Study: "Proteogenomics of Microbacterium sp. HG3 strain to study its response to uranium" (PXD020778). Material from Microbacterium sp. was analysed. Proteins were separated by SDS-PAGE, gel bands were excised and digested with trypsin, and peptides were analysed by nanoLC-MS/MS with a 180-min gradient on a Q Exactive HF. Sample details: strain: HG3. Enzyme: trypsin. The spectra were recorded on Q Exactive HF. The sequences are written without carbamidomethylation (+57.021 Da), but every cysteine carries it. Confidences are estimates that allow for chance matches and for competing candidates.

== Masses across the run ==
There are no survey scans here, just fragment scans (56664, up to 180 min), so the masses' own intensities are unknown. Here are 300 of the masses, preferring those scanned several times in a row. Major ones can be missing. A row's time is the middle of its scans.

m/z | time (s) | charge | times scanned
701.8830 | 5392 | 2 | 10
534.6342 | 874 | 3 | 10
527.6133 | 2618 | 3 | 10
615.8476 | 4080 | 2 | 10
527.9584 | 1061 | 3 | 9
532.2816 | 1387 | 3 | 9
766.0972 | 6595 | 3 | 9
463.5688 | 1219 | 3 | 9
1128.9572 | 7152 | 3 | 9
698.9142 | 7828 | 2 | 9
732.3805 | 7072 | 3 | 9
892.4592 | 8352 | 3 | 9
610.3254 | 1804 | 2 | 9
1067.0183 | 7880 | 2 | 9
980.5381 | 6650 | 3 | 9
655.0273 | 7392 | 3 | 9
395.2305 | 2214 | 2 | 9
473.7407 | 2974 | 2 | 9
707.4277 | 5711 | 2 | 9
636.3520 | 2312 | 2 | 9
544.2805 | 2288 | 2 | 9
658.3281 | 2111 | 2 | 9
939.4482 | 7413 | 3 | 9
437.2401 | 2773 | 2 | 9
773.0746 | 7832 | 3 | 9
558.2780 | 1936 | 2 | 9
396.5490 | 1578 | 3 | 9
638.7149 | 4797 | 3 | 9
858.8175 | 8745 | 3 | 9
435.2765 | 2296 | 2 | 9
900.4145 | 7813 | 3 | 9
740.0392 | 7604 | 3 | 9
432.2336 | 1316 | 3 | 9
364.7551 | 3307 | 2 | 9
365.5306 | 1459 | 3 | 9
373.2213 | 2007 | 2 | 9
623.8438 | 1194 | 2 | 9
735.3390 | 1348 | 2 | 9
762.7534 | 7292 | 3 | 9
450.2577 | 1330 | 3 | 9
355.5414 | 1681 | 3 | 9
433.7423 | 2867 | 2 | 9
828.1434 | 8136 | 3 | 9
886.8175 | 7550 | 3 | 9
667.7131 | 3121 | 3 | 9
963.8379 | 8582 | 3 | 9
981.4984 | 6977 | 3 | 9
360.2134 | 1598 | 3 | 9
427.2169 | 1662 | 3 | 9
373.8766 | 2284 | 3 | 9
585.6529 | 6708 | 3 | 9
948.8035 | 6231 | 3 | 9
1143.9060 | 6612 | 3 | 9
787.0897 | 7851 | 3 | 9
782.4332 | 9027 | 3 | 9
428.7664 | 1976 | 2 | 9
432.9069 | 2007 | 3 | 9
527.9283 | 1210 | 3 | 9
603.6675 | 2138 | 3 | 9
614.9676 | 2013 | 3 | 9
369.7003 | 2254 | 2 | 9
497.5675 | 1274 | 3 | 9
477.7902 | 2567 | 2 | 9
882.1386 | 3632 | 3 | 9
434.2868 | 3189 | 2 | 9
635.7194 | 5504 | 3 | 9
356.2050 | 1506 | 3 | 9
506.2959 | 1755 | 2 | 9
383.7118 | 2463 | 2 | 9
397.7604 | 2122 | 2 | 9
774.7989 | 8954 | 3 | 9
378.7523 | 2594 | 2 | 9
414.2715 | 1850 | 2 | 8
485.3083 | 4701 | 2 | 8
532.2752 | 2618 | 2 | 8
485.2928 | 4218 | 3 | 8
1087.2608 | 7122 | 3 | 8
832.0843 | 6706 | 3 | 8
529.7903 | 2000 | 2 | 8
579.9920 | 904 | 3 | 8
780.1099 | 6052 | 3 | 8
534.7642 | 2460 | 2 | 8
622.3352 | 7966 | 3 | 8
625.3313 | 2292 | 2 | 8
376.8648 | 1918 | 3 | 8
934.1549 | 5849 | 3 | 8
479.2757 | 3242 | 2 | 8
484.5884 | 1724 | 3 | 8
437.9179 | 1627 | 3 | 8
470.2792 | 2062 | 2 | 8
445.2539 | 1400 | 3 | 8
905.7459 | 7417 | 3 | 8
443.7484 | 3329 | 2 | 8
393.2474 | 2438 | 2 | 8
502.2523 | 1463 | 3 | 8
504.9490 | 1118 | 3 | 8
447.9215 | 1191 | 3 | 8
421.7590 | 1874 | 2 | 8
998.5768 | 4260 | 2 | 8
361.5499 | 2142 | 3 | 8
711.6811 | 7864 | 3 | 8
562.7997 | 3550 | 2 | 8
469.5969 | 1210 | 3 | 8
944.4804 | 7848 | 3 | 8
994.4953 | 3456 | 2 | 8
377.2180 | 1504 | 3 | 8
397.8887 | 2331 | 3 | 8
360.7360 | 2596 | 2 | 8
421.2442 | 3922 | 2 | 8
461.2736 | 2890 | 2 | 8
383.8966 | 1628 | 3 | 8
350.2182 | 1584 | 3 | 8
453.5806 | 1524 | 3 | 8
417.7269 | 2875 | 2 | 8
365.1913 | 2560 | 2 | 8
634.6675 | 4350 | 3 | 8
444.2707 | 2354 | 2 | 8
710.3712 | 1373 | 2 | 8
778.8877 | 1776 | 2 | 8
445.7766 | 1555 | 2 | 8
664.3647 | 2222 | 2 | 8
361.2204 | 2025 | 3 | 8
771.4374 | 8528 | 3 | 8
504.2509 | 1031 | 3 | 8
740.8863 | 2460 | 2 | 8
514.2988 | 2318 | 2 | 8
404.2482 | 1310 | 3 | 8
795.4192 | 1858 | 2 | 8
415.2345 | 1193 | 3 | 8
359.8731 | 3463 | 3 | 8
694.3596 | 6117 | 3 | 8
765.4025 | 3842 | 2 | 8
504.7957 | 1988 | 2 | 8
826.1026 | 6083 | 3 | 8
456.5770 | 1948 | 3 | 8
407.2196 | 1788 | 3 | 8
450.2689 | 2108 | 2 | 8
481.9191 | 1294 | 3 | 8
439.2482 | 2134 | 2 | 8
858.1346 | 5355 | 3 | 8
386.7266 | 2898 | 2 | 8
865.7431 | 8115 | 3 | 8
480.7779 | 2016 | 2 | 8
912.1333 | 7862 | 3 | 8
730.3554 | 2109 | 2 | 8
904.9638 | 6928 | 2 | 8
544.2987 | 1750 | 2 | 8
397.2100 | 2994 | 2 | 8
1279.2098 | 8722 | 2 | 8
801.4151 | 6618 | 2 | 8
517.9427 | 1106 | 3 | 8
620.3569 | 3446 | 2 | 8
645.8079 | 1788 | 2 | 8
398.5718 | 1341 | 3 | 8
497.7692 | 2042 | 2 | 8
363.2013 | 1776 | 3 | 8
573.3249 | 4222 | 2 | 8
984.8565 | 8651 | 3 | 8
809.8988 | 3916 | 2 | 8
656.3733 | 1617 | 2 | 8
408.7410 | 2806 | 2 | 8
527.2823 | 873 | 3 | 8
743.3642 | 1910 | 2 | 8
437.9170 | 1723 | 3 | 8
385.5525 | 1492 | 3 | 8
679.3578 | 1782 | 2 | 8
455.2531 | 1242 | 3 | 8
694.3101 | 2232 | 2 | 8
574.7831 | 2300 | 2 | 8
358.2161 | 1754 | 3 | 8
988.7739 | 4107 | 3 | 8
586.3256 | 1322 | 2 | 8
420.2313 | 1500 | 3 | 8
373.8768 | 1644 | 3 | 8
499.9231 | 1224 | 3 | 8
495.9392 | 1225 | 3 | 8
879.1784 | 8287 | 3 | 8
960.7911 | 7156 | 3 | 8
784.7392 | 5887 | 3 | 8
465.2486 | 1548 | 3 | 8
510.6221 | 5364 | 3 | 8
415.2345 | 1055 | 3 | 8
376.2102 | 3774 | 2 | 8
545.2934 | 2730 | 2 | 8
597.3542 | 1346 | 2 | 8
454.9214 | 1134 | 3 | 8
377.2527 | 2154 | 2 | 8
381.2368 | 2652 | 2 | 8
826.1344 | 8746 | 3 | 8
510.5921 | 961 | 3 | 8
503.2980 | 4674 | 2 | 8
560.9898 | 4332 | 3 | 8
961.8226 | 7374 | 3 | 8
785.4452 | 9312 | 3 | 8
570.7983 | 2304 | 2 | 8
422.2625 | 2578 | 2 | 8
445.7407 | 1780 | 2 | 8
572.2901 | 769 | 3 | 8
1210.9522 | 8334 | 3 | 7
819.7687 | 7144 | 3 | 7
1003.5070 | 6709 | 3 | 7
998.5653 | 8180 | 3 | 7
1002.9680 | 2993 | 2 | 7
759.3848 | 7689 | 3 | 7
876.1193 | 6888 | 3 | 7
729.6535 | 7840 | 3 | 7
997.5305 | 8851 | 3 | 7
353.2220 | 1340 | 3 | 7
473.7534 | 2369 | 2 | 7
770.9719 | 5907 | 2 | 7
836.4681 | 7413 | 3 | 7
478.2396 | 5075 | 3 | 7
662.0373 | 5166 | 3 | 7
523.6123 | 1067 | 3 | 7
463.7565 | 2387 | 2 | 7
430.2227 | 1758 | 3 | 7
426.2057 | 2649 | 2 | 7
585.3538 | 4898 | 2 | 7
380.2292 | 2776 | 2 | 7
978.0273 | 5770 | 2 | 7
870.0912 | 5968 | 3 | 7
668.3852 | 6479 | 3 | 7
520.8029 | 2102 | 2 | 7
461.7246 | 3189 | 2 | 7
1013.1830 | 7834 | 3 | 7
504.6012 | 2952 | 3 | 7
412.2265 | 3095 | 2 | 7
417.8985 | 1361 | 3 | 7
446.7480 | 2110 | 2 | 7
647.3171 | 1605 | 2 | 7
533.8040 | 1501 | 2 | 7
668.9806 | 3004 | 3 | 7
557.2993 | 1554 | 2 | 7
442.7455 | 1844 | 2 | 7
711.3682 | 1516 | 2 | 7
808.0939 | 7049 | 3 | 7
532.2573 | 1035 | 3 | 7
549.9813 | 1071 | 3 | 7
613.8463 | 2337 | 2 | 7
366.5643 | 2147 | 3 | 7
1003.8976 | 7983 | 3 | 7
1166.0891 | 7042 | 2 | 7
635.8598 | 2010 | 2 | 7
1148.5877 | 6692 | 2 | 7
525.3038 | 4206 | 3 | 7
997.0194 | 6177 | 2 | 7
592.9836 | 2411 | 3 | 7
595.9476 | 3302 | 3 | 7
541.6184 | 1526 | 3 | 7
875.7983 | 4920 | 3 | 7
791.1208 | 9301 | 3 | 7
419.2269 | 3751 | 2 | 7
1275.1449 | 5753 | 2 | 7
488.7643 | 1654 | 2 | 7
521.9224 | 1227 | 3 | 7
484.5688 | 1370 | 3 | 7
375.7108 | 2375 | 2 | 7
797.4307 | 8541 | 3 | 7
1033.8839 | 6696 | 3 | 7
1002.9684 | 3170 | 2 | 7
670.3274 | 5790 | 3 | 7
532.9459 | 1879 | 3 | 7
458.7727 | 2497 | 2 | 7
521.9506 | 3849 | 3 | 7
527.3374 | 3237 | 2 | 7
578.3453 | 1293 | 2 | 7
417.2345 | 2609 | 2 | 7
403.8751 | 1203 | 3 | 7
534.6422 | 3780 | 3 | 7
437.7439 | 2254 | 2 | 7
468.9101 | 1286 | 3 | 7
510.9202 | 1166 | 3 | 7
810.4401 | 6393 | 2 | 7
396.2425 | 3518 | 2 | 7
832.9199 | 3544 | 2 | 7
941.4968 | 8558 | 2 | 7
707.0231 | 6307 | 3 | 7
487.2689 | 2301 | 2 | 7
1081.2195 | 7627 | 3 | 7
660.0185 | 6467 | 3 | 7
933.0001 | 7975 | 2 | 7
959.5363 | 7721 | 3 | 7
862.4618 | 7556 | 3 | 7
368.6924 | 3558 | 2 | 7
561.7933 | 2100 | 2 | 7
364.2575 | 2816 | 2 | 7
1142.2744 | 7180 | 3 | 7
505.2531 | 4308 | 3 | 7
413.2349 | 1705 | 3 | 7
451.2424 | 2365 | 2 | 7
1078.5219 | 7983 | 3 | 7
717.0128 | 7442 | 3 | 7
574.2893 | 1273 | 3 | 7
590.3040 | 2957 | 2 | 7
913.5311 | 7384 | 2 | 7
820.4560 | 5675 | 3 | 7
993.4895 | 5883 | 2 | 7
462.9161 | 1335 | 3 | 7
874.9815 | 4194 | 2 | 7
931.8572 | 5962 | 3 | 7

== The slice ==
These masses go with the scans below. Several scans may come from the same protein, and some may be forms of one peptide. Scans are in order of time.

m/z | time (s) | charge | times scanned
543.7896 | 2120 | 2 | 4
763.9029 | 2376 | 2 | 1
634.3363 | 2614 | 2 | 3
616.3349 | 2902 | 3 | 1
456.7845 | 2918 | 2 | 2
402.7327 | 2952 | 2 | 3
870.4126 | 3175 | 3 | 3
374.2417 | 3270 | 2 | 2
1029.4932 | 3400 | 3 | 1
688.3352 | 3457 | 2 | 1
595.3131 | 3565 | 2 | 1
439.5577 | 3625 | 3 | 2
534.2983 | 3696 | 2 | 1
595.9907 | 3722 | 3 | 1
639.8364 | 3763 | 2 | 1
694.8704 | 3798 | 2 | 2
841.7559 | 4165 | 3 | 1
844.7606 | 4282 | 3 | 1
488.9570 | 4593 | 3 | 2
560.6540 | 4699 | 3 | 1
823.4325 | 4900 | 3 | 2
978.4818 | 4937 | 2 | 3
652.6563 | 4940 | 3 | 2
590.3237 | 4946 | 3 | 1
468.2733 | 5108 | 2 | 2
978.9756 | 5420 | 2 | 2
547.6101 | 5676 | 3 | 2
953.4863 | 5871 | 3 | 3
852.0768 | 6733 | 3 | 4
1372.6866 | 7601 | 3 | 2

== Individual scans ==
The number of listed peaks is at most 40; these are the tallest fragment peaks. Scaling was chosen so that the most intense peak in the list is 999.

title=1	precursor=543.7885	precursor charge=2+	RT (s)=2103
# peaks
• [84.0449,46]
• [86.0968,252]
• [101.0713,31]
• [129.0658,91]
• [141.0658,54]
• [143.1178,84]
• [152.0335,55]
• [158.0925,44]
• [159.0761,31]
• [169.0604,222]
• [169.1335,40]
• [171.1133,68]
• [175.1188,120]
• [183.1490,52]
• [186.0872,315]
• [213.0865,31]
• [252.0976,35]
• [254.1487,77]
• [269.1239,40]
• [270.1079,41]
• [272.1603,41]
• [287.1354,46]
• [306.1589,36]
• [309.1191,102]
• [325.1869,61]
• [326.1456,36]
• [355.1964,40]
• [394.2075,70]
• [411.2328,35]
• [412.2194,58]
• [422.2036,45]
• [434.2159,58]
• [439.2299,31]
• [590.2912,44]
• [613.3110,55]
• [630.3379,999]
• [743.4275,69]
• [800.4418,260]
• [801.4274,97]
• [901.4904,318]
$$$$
Proposed peptide: GQTGLPVQMR - 99%
Peak assignments:
84.0449: imm Q-NH3
86.0968: imm L/I
101.0713: imm Q
141.0658: int. TG-H2O
143.1178: int. GL-CO
158.0925: a2
159.0761: int. TG
169.0604: b2-NH3
171.1133: int. GL
175.1188: y1
186.0872: b2
254.1487: int. TGL-H2O
269.1239: b3-H2O
270.1079: b3-NH3
272.1603: int. TGL
287.1354: b3
306.1589: y2
325.1869: int. PVQ
326.1456: b4-H2O
434.2159: y3
439.2299: b5-H2O
613.3110: y5-NH3
630.3379: y5
743.4275: y6
800.4418: y7
901.4904: y8

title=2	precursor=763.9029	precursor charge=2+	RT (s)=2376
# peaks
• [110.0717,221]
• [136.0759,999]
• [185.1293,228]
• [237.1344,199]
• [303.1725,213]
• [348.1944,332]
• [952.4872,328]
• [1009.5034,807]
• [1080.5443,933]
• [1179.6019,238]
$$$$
Proposed peptide: IAYVAGPAELEHTR - 90%
Peak assignments:
110.0717: imm H
136.0759: imm Y
185.1293: b2
348.1944: b3
952.4872: y8
1009.5034: y9
1080.5443: y10
1179.6019: y11

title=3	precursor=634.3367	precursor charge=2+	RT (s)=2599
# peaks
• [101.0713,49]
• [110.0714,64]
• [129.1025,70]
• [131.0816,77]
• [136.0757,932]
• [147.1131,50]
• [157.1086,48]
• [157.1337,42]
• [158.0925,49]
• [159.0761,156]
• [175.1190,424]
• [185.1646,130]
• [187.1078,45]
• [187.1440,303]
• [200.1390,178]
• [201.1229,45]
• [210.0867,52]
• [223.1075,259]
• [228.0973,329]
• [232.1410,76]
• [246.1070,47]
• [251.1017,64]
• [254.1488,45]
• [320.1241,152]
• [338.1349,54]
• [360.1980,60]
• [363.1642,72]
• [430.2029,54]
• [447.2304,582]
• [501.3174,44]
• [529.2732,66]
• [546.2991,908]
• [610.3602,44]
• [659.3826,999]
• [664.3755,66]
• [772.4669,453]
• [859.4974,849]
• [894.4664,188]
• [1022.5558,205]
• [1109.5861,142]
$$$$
Proposed peptide: ASSYSLIVSQGR - 99%
Peak assignments:
101.0713: imm Q
131.0816: a2
136.0757: imm Y
157.1086: y1-H2O
158.0925: y1-NH3
159.0761: b2
175.1190: y1
187.1078: int. VS
201.1229: int. SL
223.1075: int. SY-CO
228.0973: b3-H2O
232.1410: y2
246.1070: b3
251.1017: int. SY
320.1241: int. SSY-H2O
338.1349: int. SSY
360.1980: y3
430.2029: y4-NH3
447.2304: y4
529.2732: y5-NH3
546.2991: y5
659.3826: y6
772.4669: y7
859.4974: y8
1022.5558: y9
1109.5861: y10

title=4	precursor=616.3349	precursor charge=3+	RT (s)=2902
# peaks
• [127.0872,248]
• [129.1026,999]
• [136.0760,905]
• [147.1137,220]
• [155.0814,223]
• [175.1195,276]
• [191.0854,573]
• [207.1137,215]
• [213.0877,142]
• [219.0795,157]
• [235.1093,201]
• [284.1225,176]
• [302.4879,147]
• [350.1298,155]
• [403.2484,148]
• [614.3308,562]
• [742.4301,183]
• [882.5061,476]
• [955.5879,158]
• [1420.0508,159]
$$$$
Proposed peptide: unassigned

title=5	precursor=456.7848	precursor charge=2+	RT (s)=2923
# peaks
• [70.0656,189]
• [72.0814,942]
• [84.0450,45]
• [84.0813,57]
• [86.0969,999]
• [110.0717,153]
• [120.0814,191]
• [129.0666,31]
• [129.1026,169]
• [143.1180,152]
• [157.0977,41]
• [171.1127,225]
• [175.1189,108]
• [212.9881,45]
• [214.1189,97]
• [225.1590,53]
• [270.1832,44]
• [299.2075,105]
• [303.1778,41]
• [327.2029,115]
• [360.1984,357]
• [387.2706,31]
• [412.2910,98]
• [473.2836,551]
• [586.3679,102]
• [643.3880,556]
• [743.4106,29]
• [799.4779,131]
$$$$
Proposed peptide: LGVGIIGAGR - 99%
Peak assignments:
72.0814: imm V
86.0969: imm L/I
129.0666: int. GA
129.1026: int. GV-CO
143.1180: a2
157.0977: int. GV
171.1127: b2
175.1189: y1
214.1189: int. GVG
270.1832: b3
299.2075: a4
303.1778: y3
327.2029: b4
360.1984: y4
473.2836: y5
586.3679: y6
643.3880: y7
799.4779: y9

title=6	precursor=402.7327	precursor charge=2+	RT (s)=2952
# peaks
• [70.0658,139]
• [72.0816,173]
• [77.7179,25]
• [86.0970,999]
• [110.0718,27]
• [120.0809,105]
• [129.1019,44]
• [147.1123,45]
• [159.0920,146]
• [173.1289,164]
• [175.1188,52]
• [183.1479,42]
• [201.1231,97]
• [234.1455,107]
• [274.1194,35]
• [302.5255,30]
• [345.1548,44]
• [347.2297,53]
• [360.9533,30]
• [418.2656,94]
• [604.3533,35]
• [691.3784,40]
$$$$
Proposed peptide: LSWALSK - 99%
Peak assignments:
86.0970: imm L/I
129.1019: y1-H2O
147.1123: y1
159.0920: imm W
173.1289: a2
201.1231: b2
234.1455: y2
274.1194: int. SW
345.1548: int. SWA
347.2297: y3
418.2656: y4
604.3533: y5
691.3784: y6

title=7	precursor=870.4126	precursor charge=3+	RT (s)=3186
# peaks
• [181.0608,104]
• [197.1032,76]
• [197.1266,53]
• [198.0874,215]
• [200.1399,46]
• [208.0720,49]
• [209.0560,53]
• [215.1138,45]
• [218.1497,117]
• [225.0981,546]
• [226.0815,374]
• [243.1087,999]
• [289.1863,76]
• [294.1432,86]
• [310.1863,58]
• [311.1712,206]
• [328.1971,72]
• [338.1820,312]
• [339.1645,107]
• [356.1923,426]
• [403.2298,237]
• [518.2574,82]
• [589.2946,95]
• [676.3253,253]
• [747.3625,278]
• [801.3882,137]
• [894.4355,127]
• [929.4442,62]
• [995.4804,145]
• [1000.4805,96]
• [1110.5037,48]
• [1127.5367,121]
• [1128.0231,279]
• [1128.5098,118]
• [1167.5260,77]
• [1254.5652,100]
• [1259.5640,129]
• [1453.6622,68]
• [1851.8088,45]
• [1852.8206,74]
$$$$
Proposed peptide: QNIPVFERGDGAASGDTFASADNAAK - 99%
Peak assignments:
197.1266: int. PV
200.1399: y2-H2O
215.1138: a2
218.1497: y2
225.0981: b2-H2O
226.0815: b2-NH3
243.1087: b2
289.1863: y3
328.1971: a3
338.1820: b3-H2O
339.1645: b3-NH3
356.1923: b3
403.2298: y4
518.2574: y5
589.2946: y6
676.3253: y7
747.3625: y8
894.4355: y9
995.4804: y10
1110.5037: y11
1167.5260: y12
1254.5652: y13
1453.6622: y16

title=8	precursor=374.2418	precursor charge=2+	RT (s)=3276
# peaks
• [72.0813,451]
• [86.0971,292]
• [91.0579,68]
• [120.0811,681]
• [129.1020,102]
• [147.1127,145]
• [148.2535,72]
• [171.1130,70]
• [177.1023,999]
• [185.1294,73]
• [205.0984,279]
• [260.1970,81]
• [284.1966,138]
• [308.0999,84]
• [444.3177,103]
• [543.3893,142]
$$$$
Proposed peptide: GFVALIK - 99%
Peak assignments:
72.0813: imm V
86.0971: imm L/I
120.0811: imm F
129.1020: y1-H2O
147.1127: y1
171.1130: int. VA
177.1023: a2
185.1294: int. AL
205.0984: b2
260.1970: y2
284.1966: int. VAL
444.3177: y4
543.3893: y5

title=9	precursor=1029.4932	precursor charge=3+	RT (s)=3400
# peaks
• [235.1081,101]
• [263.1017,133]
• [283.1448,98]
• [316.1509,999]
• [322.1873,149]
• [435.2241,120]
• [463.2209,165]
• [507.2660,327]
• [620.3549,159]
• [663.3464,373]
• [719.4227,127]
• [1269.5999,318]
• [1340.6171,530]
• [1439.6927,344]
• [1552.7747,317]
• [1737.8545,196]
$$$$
Proposed peptide: SIDFYTDQQSVHITLAEHSHNPTFGKN - 60% or other - 40%
Peak assignments:
235.1081: int. DF-CO
263.1017: int. DF
316.1509: b3
435.2241: a4
463.2209: b4
663.3464: y6
1552.7747: y14

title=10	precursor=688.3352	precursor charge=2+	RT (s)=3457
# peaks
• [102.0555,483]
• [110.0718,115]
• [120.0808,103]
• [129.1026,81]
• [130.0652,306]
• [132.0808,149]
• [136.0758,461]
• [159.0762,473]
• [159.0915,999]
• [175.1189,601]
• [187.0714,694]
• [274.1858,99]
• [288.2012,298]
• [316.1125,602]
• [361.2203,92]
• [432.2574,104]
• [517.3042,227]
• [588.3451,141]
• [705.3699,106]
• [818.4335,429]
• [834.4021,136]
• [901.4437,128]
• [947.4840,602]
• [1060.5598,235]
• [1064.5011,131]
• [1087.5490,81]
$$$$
Proposed peptide: DAELEETAASIAR - 90%
Peak assignments:
102.0555: imm E
159.0762: a2
175.1189: y1
187.0714: b2
316.1125: b3
517.3042: y5
588.3451: y6
818.4335: y8
947.4840: y9
1060.5598: y10

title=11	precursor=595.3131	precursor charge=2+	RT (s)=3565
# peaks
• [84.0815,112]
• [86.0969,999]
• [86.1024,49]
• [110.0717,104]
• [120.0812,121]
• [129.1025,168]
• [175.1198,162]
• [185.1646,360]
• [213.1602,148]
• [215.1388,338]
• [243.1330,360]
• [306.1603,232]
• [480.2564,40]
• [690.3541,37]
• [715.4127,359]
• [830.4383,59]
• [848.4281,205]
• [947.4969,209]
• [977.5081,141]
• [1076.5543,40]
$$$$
Proposed peptide: IEVGTGVIDMR - 90%
Peak assignments:
86.0969: imm L/I
175.1198: y1
185.1646: int. VI-CO
213.1602: int. VI
215.1388: a2
243.1330: b2
306.1603: y2
690.3541: y6
848.4281: y8
947.4969: y9
1076.5543: y10

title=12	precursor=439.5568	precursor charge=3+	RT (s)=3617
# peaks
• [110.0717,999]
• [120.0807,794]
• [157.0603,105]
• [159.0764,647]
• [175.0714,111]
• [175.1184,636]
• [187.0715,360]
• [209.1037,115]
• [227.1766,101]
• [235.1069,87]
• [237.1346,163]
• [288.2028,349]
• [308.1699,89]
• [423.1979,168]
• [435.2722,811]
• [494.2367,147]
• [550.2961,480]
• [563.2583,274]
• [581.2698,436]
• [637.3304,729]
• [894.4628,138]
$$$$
Proposed peptide: DAVHASVSDFLR - 99%
Peak assignments:
110.0717: imm H
120.0807: imm F
159.0764: a2
175.1184: y1
187.0715: b2
209.1037: int. HA
237.1346: int. VH
288.2028: y2
308.1699: int. AVH
423.1979: b4
435.2722: y3
494.2367: b5
550.2961: y4
563.2583: b6-H2O
581.2698: b6
637.3304: y5
894.4628: y8

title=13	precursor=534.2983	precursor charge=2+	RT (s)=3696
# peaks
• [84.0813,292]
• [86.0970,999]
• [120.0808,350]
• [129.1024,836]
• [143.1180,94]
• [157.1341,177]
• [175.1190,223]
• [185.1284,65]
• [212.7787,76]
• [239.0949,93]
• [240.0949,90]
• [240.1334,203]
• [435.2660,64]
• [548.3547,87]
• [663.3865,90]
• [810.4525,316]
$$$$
Proposed peptide: EKFDLFLR - 65% or EKFDIFLR - 30%
Peak assignments, assuming the first:
84.0813: imm K-NH3
86.0970: imm L/I
120.0808: imm F
175.1190: y1
240.1334: b2-H2O
435.2660: y3
548.3547: y4
663.3865: y5
810.4525: y6

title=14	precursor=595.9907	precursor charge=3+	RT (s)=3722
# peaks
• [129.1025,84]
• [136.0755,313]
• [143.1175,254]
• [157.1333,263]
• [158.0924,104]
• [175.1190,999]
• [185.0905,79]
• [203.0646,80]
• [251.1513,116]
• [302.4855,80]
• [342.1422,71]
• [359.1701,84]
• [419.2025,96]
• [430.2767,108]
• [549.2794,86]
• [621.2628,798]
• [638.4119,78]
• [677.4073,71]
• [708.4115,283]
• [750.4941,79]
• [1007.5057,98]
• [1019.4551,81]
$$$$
Proposed peptide: SDRFDPATEIRLPLR - 90%
Peak assignments:
158.0924: y1-NH3
175.1190: y1
203.0646: b2
342.1422: b3-NH3
359.1701: b3
419.2025: int. DRF
621.2628: b5
750.4941: y6-NH3
1019.4551: b9

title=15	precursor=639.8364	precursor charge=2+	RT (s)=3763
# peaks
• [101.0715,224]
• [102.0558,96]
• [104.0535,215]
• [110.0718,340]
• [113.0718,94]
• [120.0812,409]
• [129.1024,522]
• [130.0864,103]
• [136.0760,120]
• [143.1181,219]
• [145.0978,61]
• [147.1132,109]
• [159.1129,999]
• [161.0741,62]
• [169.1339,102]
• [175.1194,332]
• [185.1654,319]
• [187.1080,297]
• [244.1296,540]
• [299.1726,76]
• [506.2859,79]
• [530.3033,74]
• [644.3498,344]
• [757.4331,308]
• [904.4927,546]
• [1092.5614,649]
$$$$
Proposed peptide: SVGMFLNGQGIR - 99%
Peak assignments:
101.0715: imm Q
104.0535: imm M
120.0812: imm F
159.1129: a2
175.1194: y1
187.1080: b2
244.1296: b3
299.1726: int. QGI
530.3033: y5
644.3498: y6
757.4331: y7
904.4927: y8
1092.5614: y10

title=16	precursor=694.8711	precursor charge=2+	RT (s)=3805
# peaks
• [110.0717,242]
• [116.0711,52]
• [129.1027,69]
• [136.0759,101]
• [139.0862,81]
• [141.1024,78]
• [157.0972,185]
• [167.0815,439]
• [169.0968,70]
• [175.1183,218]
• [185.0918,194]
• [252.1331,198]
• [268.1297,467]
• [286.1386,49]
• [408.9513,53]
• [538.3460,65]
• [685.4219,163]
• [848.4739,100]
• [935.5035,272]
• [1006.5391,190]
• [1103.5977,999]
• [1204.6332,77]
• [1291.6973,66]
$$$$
Proposed peptide: PSTPASYFHLLR - 99%
Peak assignments:
110.0717: imm H
136.0759: imm Y
141.1024: int. PA-CO
157.0972: a2
167.0815: b2-H2O
169.0968: int. PA
175.1183: y1
185.0918: b2
268.1297: b3-H2O
286.1386: b3
538.3460: y4
685.4219: y5
848.4739: y6
935.5035: y7
1006.5391: y8
1103.5977: y9
1204.6332: y10
1291.6973: y11

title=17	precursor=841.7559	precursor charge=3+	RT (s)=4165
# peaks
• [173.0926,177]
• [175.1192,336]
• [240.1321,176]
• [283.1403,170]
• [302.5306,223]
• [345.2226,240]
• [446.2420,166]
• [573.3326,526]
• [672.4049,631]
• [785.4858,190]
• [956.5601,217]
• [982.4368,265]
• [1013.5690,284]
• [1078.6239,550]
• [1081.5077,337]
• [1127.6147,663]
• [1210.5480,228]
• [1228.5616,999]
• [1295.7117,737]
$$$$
Proposed peptide: ESVMHVDTTVEPANGGNLVVEGLR - 90%
Peak assignments:
175.1192: y1
283.1403: int. PAN
345.2226: y3
573.3326: y5
672.4049: y6
785.4858: y7
956.5601: y9
982.4368: b9-H2O
1013.5690: y10
1081.5077: b10-H2O
1127.6147: y11
1210.5480: b11-H2O
1228.5616: b11
1295.7117: y13

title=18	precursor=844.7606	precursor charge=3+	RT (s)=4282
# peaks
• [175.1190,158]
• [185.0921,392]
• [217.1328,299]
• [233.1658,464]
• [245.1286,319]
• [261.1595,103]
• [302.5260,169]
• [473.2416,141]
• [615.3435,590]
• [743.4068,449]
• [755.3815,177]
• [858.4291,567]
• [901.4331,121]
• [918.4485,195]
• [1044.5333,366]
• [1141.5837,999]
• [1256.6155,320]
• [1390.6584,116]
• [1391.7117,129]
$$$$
Proposed peptide: unknown
Seems to contain ions of: LFDNHKYPFIDPSVDQPELTR, charge 3, m/z 844.42; its peaks: y1 175.1190, b2 261.1595, y5 615.3435, y6 743.4068, b6 755.3815, y7 858.4291, b7 918.4485, y9 1044.5333, y10 1141.5837, y11 1256.6155

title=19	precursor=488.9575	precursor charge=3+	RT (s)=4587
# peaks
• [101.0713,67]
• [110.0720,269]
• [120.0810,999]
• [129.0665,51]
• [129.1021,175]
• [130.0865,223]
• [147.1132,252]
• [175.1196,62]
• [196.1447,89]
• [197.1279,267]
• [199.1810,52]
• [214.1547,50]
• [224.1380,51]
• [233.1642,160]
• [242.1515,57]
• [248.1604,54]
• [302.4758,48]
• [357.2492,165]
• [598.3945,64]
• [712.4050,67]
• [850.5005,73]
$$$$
Proposed peptide: QLFLIDHAGLPLK - 90%
Peak assignments:
101.0713: a1
110.0720: imm H
120.0810: imm F
129.0665: int. AG
129.1021: y1-H2O
130.0865: y1-NH3
147.1132: y1
214.1547: a2
224.1380: b2-H2O
242.1515: b2
357.2492: y3
598.3945: y6
712.4050: b6-H2O

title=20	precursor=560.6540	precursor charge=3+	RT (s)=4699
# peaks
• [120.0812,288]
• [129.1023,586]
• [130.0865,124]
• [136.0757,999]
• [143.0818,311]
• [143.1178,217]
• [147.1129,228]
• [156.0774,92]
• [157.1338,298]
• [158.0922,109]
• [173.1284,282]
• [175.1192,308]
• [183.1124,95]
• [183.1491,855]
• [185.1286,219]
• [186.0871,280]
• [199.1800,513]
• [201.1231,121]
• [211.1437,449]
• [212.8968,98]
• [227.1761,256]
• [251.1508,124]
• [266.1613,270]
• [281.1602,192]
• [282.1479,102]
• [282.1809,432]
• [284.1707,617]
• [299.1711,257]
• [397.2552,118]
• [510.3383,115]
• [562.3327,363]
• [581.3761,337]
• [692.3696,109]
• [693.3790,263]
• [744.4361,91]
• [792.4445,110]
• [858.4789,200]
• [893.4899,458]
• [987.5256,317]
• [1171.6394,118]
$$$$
Proposed peptide: QGLPLAIENYALLHK - 99%
Peak assignments:
129.1023: y1-H2O
130.0865: y1-NH3
136.0757: imm Y
147.1129: y1
157.1338: int. LA-CO
158.0922: a2
183.1491: int. LP-CO
185.1286: int. LA
186.0871: b2
199.1800: int. LL-CO
211.1437: int. LP
227.1761: int. LL
251.1508: int. LH
266.1613: y2-H2O
281.1602: b3-H2O
282.1479: b3-NH3
282.1809: int. PLA
284.1707: y2
299.1711: b3
397.2552: y3
510.3383: y4
562.3327: b6-H2O
581.3761: y5
744.4361: y6
858.4789: y7
987.5256: y8
1171.6394: y10

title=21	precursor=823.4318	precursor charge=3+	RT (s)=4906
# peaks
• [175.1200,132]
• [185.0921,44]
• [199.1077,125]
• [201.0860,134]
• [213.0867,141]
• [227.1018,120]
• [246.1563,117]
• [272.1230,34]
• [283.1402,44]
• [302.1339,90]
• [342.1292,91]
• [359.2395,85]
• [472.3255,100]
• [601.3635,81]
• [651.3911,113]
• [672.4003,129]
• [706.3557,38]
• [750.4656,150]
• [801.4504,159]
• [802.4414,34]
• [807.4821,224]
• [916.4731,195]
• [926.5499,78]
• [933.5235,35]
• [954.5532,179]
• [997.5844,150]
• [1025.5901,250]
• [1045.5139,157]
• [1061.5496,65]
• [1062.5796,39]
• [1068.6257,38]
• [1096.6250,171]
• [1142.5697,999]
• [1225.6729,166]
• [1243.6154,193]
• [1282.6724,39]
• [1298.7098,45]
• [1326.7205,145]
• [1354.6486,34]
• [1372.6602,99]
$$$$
Proposed peptide: RPGQLVVGFAAETPEDEAELLAR - 99%
Peak assignments:
175.1200: y1
199.1077: int. TP
201.0860: int. AE
227.1018: int. PE
246.1563: y2
272.1230: int. AAE
283.1402: int. PGQ
302.1339: int. AET
342.1292: int. PED
359.2395: y3
472.3255: y4
601.3635: y5
651.3911: b6
672.4003: y6
750.4656: b7
801.4504: y7
807.4821: b8
916.4731: y8
954.5532: b9
1025.5901: b10
1045.5139: y9
1068.6257: a11
1096.6250: b11
1142.5697: y10
1225.6729: b12
1243.6154: y11
1326.7205: b13
1354.6486: y12-H2O
1372.6602: y12

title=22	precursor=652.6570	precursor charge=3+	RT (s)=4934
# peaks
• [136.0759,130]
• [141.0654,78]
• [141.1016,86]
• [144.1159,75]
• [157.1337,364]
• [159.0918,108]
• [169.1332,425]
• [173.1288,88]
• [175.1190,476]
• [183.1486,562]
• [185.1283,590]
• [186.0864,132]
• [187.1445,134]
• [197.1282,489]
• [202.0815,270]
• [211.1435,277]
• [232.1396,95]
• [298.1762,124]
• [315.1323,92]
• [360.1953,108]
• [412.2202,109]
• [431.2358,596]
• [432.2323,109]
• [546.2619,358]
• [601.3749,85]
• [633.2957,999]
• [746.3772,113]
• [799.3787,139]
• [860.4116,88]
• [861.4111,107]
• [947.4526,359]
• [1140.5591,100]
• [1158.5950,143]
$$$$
Proposed peptide: ANGQEWLPLSNLSDAQGR - 99%
Peak assignments:
159.0918: imm W
175.1190: y1
183.1486: int. LP-CO
186.0864: b2
202.0815: int. SN
211.1435: int. LP
232.1396: y2
298.1762: int. PLS
360.1953: y3
412.2202: int. PLSN
431.2358: y4
546.2619: y5
633.2957: y6
746.3772: y7
799.3787: b7
860.4116: y8
947.4526: y9
1140.5591: y11-NH3

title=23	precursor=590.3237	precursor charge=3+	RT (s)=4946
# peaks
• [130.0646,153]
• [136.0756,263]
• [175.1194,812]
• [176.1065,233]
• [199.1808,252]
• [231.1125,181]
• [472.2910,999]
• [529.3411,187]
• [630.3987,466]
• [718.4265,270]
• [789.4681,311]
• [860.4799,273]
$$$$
Proposed peptide: LLEEDSPPVAFVPTVR - 90%
Peak assignments:
175.1194: y1
199.1808: a2
472.2910: y4
718.4265: y6
789.4681: y7

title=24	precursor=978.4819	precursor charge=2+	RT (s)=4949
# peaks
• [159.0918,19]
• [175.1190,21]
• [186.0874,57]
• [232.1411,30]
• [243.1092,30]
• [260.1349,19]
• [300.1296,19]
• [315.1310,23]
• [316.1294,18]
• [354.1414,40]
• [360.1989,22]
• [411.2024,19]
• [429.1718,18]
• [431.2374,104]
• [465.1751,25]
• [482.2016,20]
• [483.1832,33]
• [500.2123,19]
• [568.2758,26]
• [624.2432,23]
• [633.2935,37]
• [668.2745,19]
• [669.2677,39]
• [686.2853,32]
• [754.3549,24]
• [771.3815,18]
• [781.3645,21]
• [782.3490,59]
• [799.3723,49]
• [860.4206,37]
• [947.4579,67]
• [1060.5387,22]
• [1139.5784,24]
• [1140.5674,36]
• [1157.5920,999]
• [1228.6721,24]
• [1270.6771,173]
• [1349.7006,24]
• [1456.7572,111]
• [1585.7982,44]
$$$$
The same neutral mass as scan 22, at another charge and at about the same time. Shared peaks include that scan's b7, y1, y2, y3, y4, y6, y8 and y9.
Proposed peptide: ANGQEWLPLSNLSDAQGR - 99%
Peak assignments:
159.0918: imm W
175.1190: y1
186.0874: b2
232.1411: y2
243.1092: b3
300.1296: int. NGQ
315.1310: int. GQE
316.1294: int. EW
354.1414: b4-NH3
360.1989: y3
429.1718: int. NGQE
431.2374: y4
482.2016: b5-H2O
483.1832: b5-NH3
500.2123: b5
633.2935: y6
668.2745: b6-H2O
669.2677: b6-NH3
686.2853: b6
771.3815: a7
781.3645: b7-H2O
782.3490: b7-NH3
799.3723: b7
860.4206: y8
947.4579: y9
1060.5387: y10
1139.5784: y11-H2O
1140.5674: y11-NH3
1157.5920: y11
1270.6771: y12
1456.7572: y13
1585.7982: y14

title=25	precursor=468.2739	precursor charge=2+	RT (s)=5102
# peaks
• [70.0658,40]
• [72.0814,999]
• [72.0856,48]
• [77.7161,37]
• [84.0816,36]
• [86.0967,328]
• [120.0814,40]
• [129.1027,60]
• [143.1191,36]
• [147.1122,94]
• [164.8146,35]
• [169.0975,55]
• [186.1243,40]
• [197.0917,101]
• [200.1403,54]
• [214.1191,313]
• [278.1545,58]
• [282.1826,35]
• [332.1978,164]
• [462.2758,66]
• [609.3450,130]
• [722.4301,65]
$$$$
Proposed peptide: VNIFALMK - 99%
Peak assignments:
72.0814: imm V
84.0816: imm K-NH3
86.0967: imm L/I
120.0814: imm F
129.1027: y1-H2O
147.1122: y1
186.1243: a2
197.0917: b2-NH3
214.1191: b2
278.1545: y2
332.1978: int. IFA
462.2758: y4
609.3450: y5
722.4301: y6

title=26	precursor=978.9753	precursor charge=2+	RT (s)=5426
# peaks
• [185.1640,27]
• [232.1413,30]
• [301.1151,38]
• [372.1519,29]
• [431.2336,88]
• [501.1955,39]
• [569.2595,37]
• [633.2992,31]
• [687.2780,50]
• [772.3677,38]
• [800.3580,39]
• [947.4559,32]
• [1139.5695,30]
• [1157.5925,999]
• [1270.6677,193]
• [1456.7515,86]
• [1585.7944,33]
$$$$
Relative to scan 24, the neutral mass is about 0.99 Da heavier. The peaks in common include scan 24's y2, y4, y6, y9, y11, y12, y13 and y14. Shifted by that mass: that scan's b5 to 501.1955, b6 to 687.2780, b7 to 800.3580.
Proposed peptide: AN(+0.98)GQEWLPLSNLSDAQGR - 80% or ANGQ(+0.98)EWLPLSNLSDAQGR - 10% or other - 10%
Peak assignments, assuming the first:
232.1413: y2
301.1151: int. N(+0.98)GQ
372.1519: b4
431.2336: y4
501.1955: b5
633.2992: y6
687.2780: b6
772.3677: a7
800.3580: b7
947.4559: y9
1139.5695: y11-H2O
1157.5925: y11
1270.6677: y12
1456.7515: y13
1585.7944: y14

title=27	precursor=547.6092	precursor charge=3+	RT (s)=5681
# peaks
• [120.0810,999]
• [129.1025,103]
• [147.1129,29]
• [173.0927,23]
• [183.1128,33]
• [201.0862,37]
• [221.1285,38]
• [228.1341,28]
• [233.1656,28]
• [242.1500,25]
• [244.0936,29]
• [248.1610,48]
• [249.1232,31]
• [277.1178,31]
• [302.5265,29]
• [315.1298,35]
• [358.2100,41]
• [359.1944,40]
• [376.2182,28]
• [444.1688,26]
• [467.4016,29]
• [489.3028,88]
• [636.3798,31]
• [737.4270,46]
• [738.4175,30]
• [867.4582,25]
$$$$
Proposed peptide: LNEAEAFETFLQTK - 99%
Peak assignments:
120.0810: imm F
129.1025: y1-H2O
147.1129: y1
173.0927: int. EA-CO
201.0862: int. EA
221.1285: int. TF-CO
228.1341: b2
242.1500: int. LQ
244.0936: int. NE
248.1610: y2
249.1232: int. TF
277.1178: int. FE
315.1298: int. NEA
358.2100: y3-H2O
359.1944: y3-NH3
376.2182: y3
489.3028: y4
737.4270: y6

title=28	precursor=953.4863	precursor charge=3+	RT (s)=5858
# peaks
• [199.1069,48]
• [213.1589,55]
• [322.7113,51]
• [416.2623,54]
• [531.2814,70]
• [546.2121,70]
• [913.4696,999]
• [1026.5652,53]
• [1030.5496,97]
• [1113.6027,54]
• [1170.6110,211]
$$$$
Proposed peptide: LVTTVTQGETPFDGEIGSLPAVDDLQR - 90%
Peak assignments:
199.1069: int. TP
213.1589: b2
416.2623: y3
531.2814: y4
913.4696: y8
1026.5652: y9
1030.5496: b10
1113.6027: y10
1170.6110: y11

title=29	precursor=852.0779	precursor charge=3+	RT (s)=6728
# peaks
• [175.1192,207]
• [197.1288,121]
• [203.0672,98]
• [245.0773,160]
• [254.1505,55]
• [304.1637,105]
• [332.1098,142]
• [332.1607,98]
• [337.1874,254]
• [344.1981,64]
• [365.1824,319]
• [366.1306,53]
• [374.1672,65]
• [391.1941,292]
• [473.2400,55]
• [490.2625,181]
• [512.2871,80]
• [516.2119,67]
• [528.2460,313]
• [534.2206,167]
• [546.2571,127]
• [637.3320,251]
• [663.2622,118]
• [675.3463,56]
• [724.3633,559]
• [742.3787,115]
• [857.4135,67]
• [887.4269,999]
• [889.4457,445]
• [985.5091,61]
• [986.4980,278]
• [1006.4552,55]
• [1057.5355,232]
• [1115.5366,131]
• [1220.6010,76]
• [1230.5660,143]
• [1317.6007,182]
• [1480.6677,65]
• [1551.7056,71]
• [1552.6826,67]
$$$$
Proposed peptide: not identified

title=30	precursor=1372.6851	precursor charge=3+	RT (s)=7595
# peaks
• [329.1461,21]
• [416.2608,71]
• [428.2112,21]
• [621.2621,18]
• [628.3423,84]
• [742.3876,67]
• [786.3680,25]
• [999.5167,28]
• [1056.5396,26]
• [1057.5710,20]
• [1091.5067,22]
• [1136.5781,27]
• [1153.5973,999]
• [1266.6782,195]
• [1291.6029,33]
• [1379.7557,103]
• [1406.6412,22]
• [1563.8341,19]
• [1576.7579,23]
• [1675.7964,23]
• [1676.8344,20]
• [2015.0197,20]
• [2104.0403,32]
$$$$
Proposed peptide: KNDLDEAGTFTVDGLVADAAVGDYDALLLPGGTVNPDQLR - 90%
Peak assignments:
329.1461: int. ADAA
416.2608: y3
628.3423: y5
742.3876: y6
786.3680: b7
999.5167: y9
1056.5396: y10
1091.5067: b10
1136.5781: y11-NH3
1153.5973: y11
1266.6782: y12
1291.6029: b12
1379.7557: y13
1406.6412: b13
1576.7579: b15
1675.7964: b16

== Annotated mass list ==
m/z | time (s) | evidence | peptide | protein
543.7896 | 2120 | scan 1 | GQTGLPVQMR | coxB
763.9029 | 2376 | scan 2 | IAYVAGPAELEHTR | -
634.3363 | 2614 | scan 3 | ASSYSLIVSQGR | -
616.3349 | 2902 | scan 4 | no label | -
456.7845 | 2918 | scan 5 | LGVGIIGAGR | DUF2520 domain-containing protein (A0AAJ5VCG5)
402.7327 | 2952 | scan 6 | LSWALSK | Short chain dehydrogenase (A0A4Y4B860)
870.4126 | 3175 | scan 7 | QNIPVFERGDGAASGDTFASADNAAK | -
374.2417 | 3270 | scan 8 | GFVALIK | Cation:dicarboxylase symporter family transporter (A0AAJ5SL49)
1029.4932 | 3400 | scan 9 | SIDFYTDQQSVHITLAEHSHNPTFGKN (uncertain) | -
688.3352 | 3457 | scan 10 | DAELEETAASIAR | -
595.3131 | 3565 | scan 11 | IEVGTGVIDMR | Alkanal monooxygenase (A0A4Y4B109)
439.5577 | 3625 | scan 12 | DAVHASVSDFLR | -
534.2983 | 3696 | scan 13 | EKFDLFLR (I or L uncertain) | Alkanal monooxygenase (A0A4Y4B109)
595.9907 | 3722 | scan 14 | SDRFDPATEIRLPLR | -
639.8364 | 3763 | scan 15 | SVGMFLNGQGIR | -
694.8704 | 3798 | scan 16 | PSTPASYFHLLR | Multifunctional oxoglutarate decarboxylase/oxoglutarate dehydrogenase thiamine pyrophosphate-binding subunit/dihydrolipoyllysine-residue succinyltransferase subunit (A0ACD4B2P6)
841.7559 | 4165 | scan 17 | ESVMHVDTTVEPANGGNLVVEGLR | -
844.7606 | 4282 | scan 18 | no label | -
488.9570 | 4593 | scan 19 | QLFLIDHAGLPLK | LLM class flavin-dependent oxidoreductase (A0AAD3X4C8)
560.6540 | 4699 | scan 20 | QGLPLAIENYALLHK | LLM class flavin-dependent oxidoreductase (A0AAD3X4C8)
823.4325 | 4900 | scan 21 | RPGQLVVGFAAETPEDEAELLAR | -
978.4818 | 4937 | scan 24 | ANGQEWLPLSNLSDAQGR | Multifunctional oxoglutarate decarboxylase/oxoglutarate dehydrogenase thiamine pyrophosphate-binding subunit/dihydrolipoyllysine-residue succinyltransferase subunit (A0ACD4B2P6)
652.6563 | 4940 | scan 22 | ANGQEWLPLSNLSDAQGR | Multifunctional oxoglutarate decarboxylase/oxoglutarate dehydrogenase thiamine pyrophosphate-binding subunit/dihydrolipoyllysine-residue succinyltransferase subunit (A0ACD4B2P6)
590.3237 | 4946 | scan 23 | LLEEDSPPVAFVPTVR | -
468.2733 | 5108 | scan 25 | VNIFALMK | Cation:dicarboxylase symporter family transporter (A0AAJ5SL49)
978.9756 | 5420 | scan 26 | AN(+0.98)GQEWLPLSNLSDAQGR (site uncertain) | Multifunctional oxoglutarate decarboxylase/oxoglutarate dehydrogenase thiamine pyrophosphate-binding subunit/dihydrolipoyllysine-residue succinyltransferase subunit (A0ACD4B2P6)
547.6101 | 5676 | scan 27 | LNEAEAFETFLQTK | Multifunctional oxoglutarate decarboxylase/oxoglutarate dehydrogenase thiamine pyrophosphate-binding subunit/dihydrolipoyllysine-residue succinyltransferase subunit (A0ACD4B2P6)
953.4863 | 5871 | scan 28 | LVTTVTQGETPFDGEIGSLPAVDDLQR | Fumarylacetoacetate hydrolase family protein (A0AAJ5VD74)
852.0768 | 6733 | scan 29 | no label | -
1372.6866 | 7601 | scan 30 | KNDLDEAGTFTVDGLVADAAVGDYDALLLPGGTVNPDQLR | -

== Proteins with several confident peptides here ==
- Scans 8 and 25: 2 peptides of Cation:dicarboxylase symporter family transporter (PWF71_09665, A0AAJ5SL49, Microbacterium maritypicum). These scans cover residues 58-64 and 259-266 of its 479 residues.
- Scans 11 and 13: 2 peptides of Alkanal monooxygenase (MLI01_01810, A0A4Y4B109, Microbacterium maritypicum). These scans cover residues 77-87 and 145-152 of its 355 residues.
- Scans 16, 22, 24, 26 and 27: 3 peptides of Multifunctional oxoglutarate decarboxylase/oxoglutarate dehydrogenase thiamine pyrophosphate-binding subunit/dihydrolipoyllysine-residue succinyltransferase subunit (NMQ05_11185, A0ACD4B2P6, Microbacterium maritypicum). These scans cover residues 504-517, 931-948 and 1048-1059 of its 1228 residues.
- Scans 19 and 20: 2 peptides of LLM class flavin-dependent oxidoreductase (F6W70_06900, A0AAD3X4C8, Microbacterium maritypicum). These scans cover residues 137-151 and 311-323 of its 408 residues.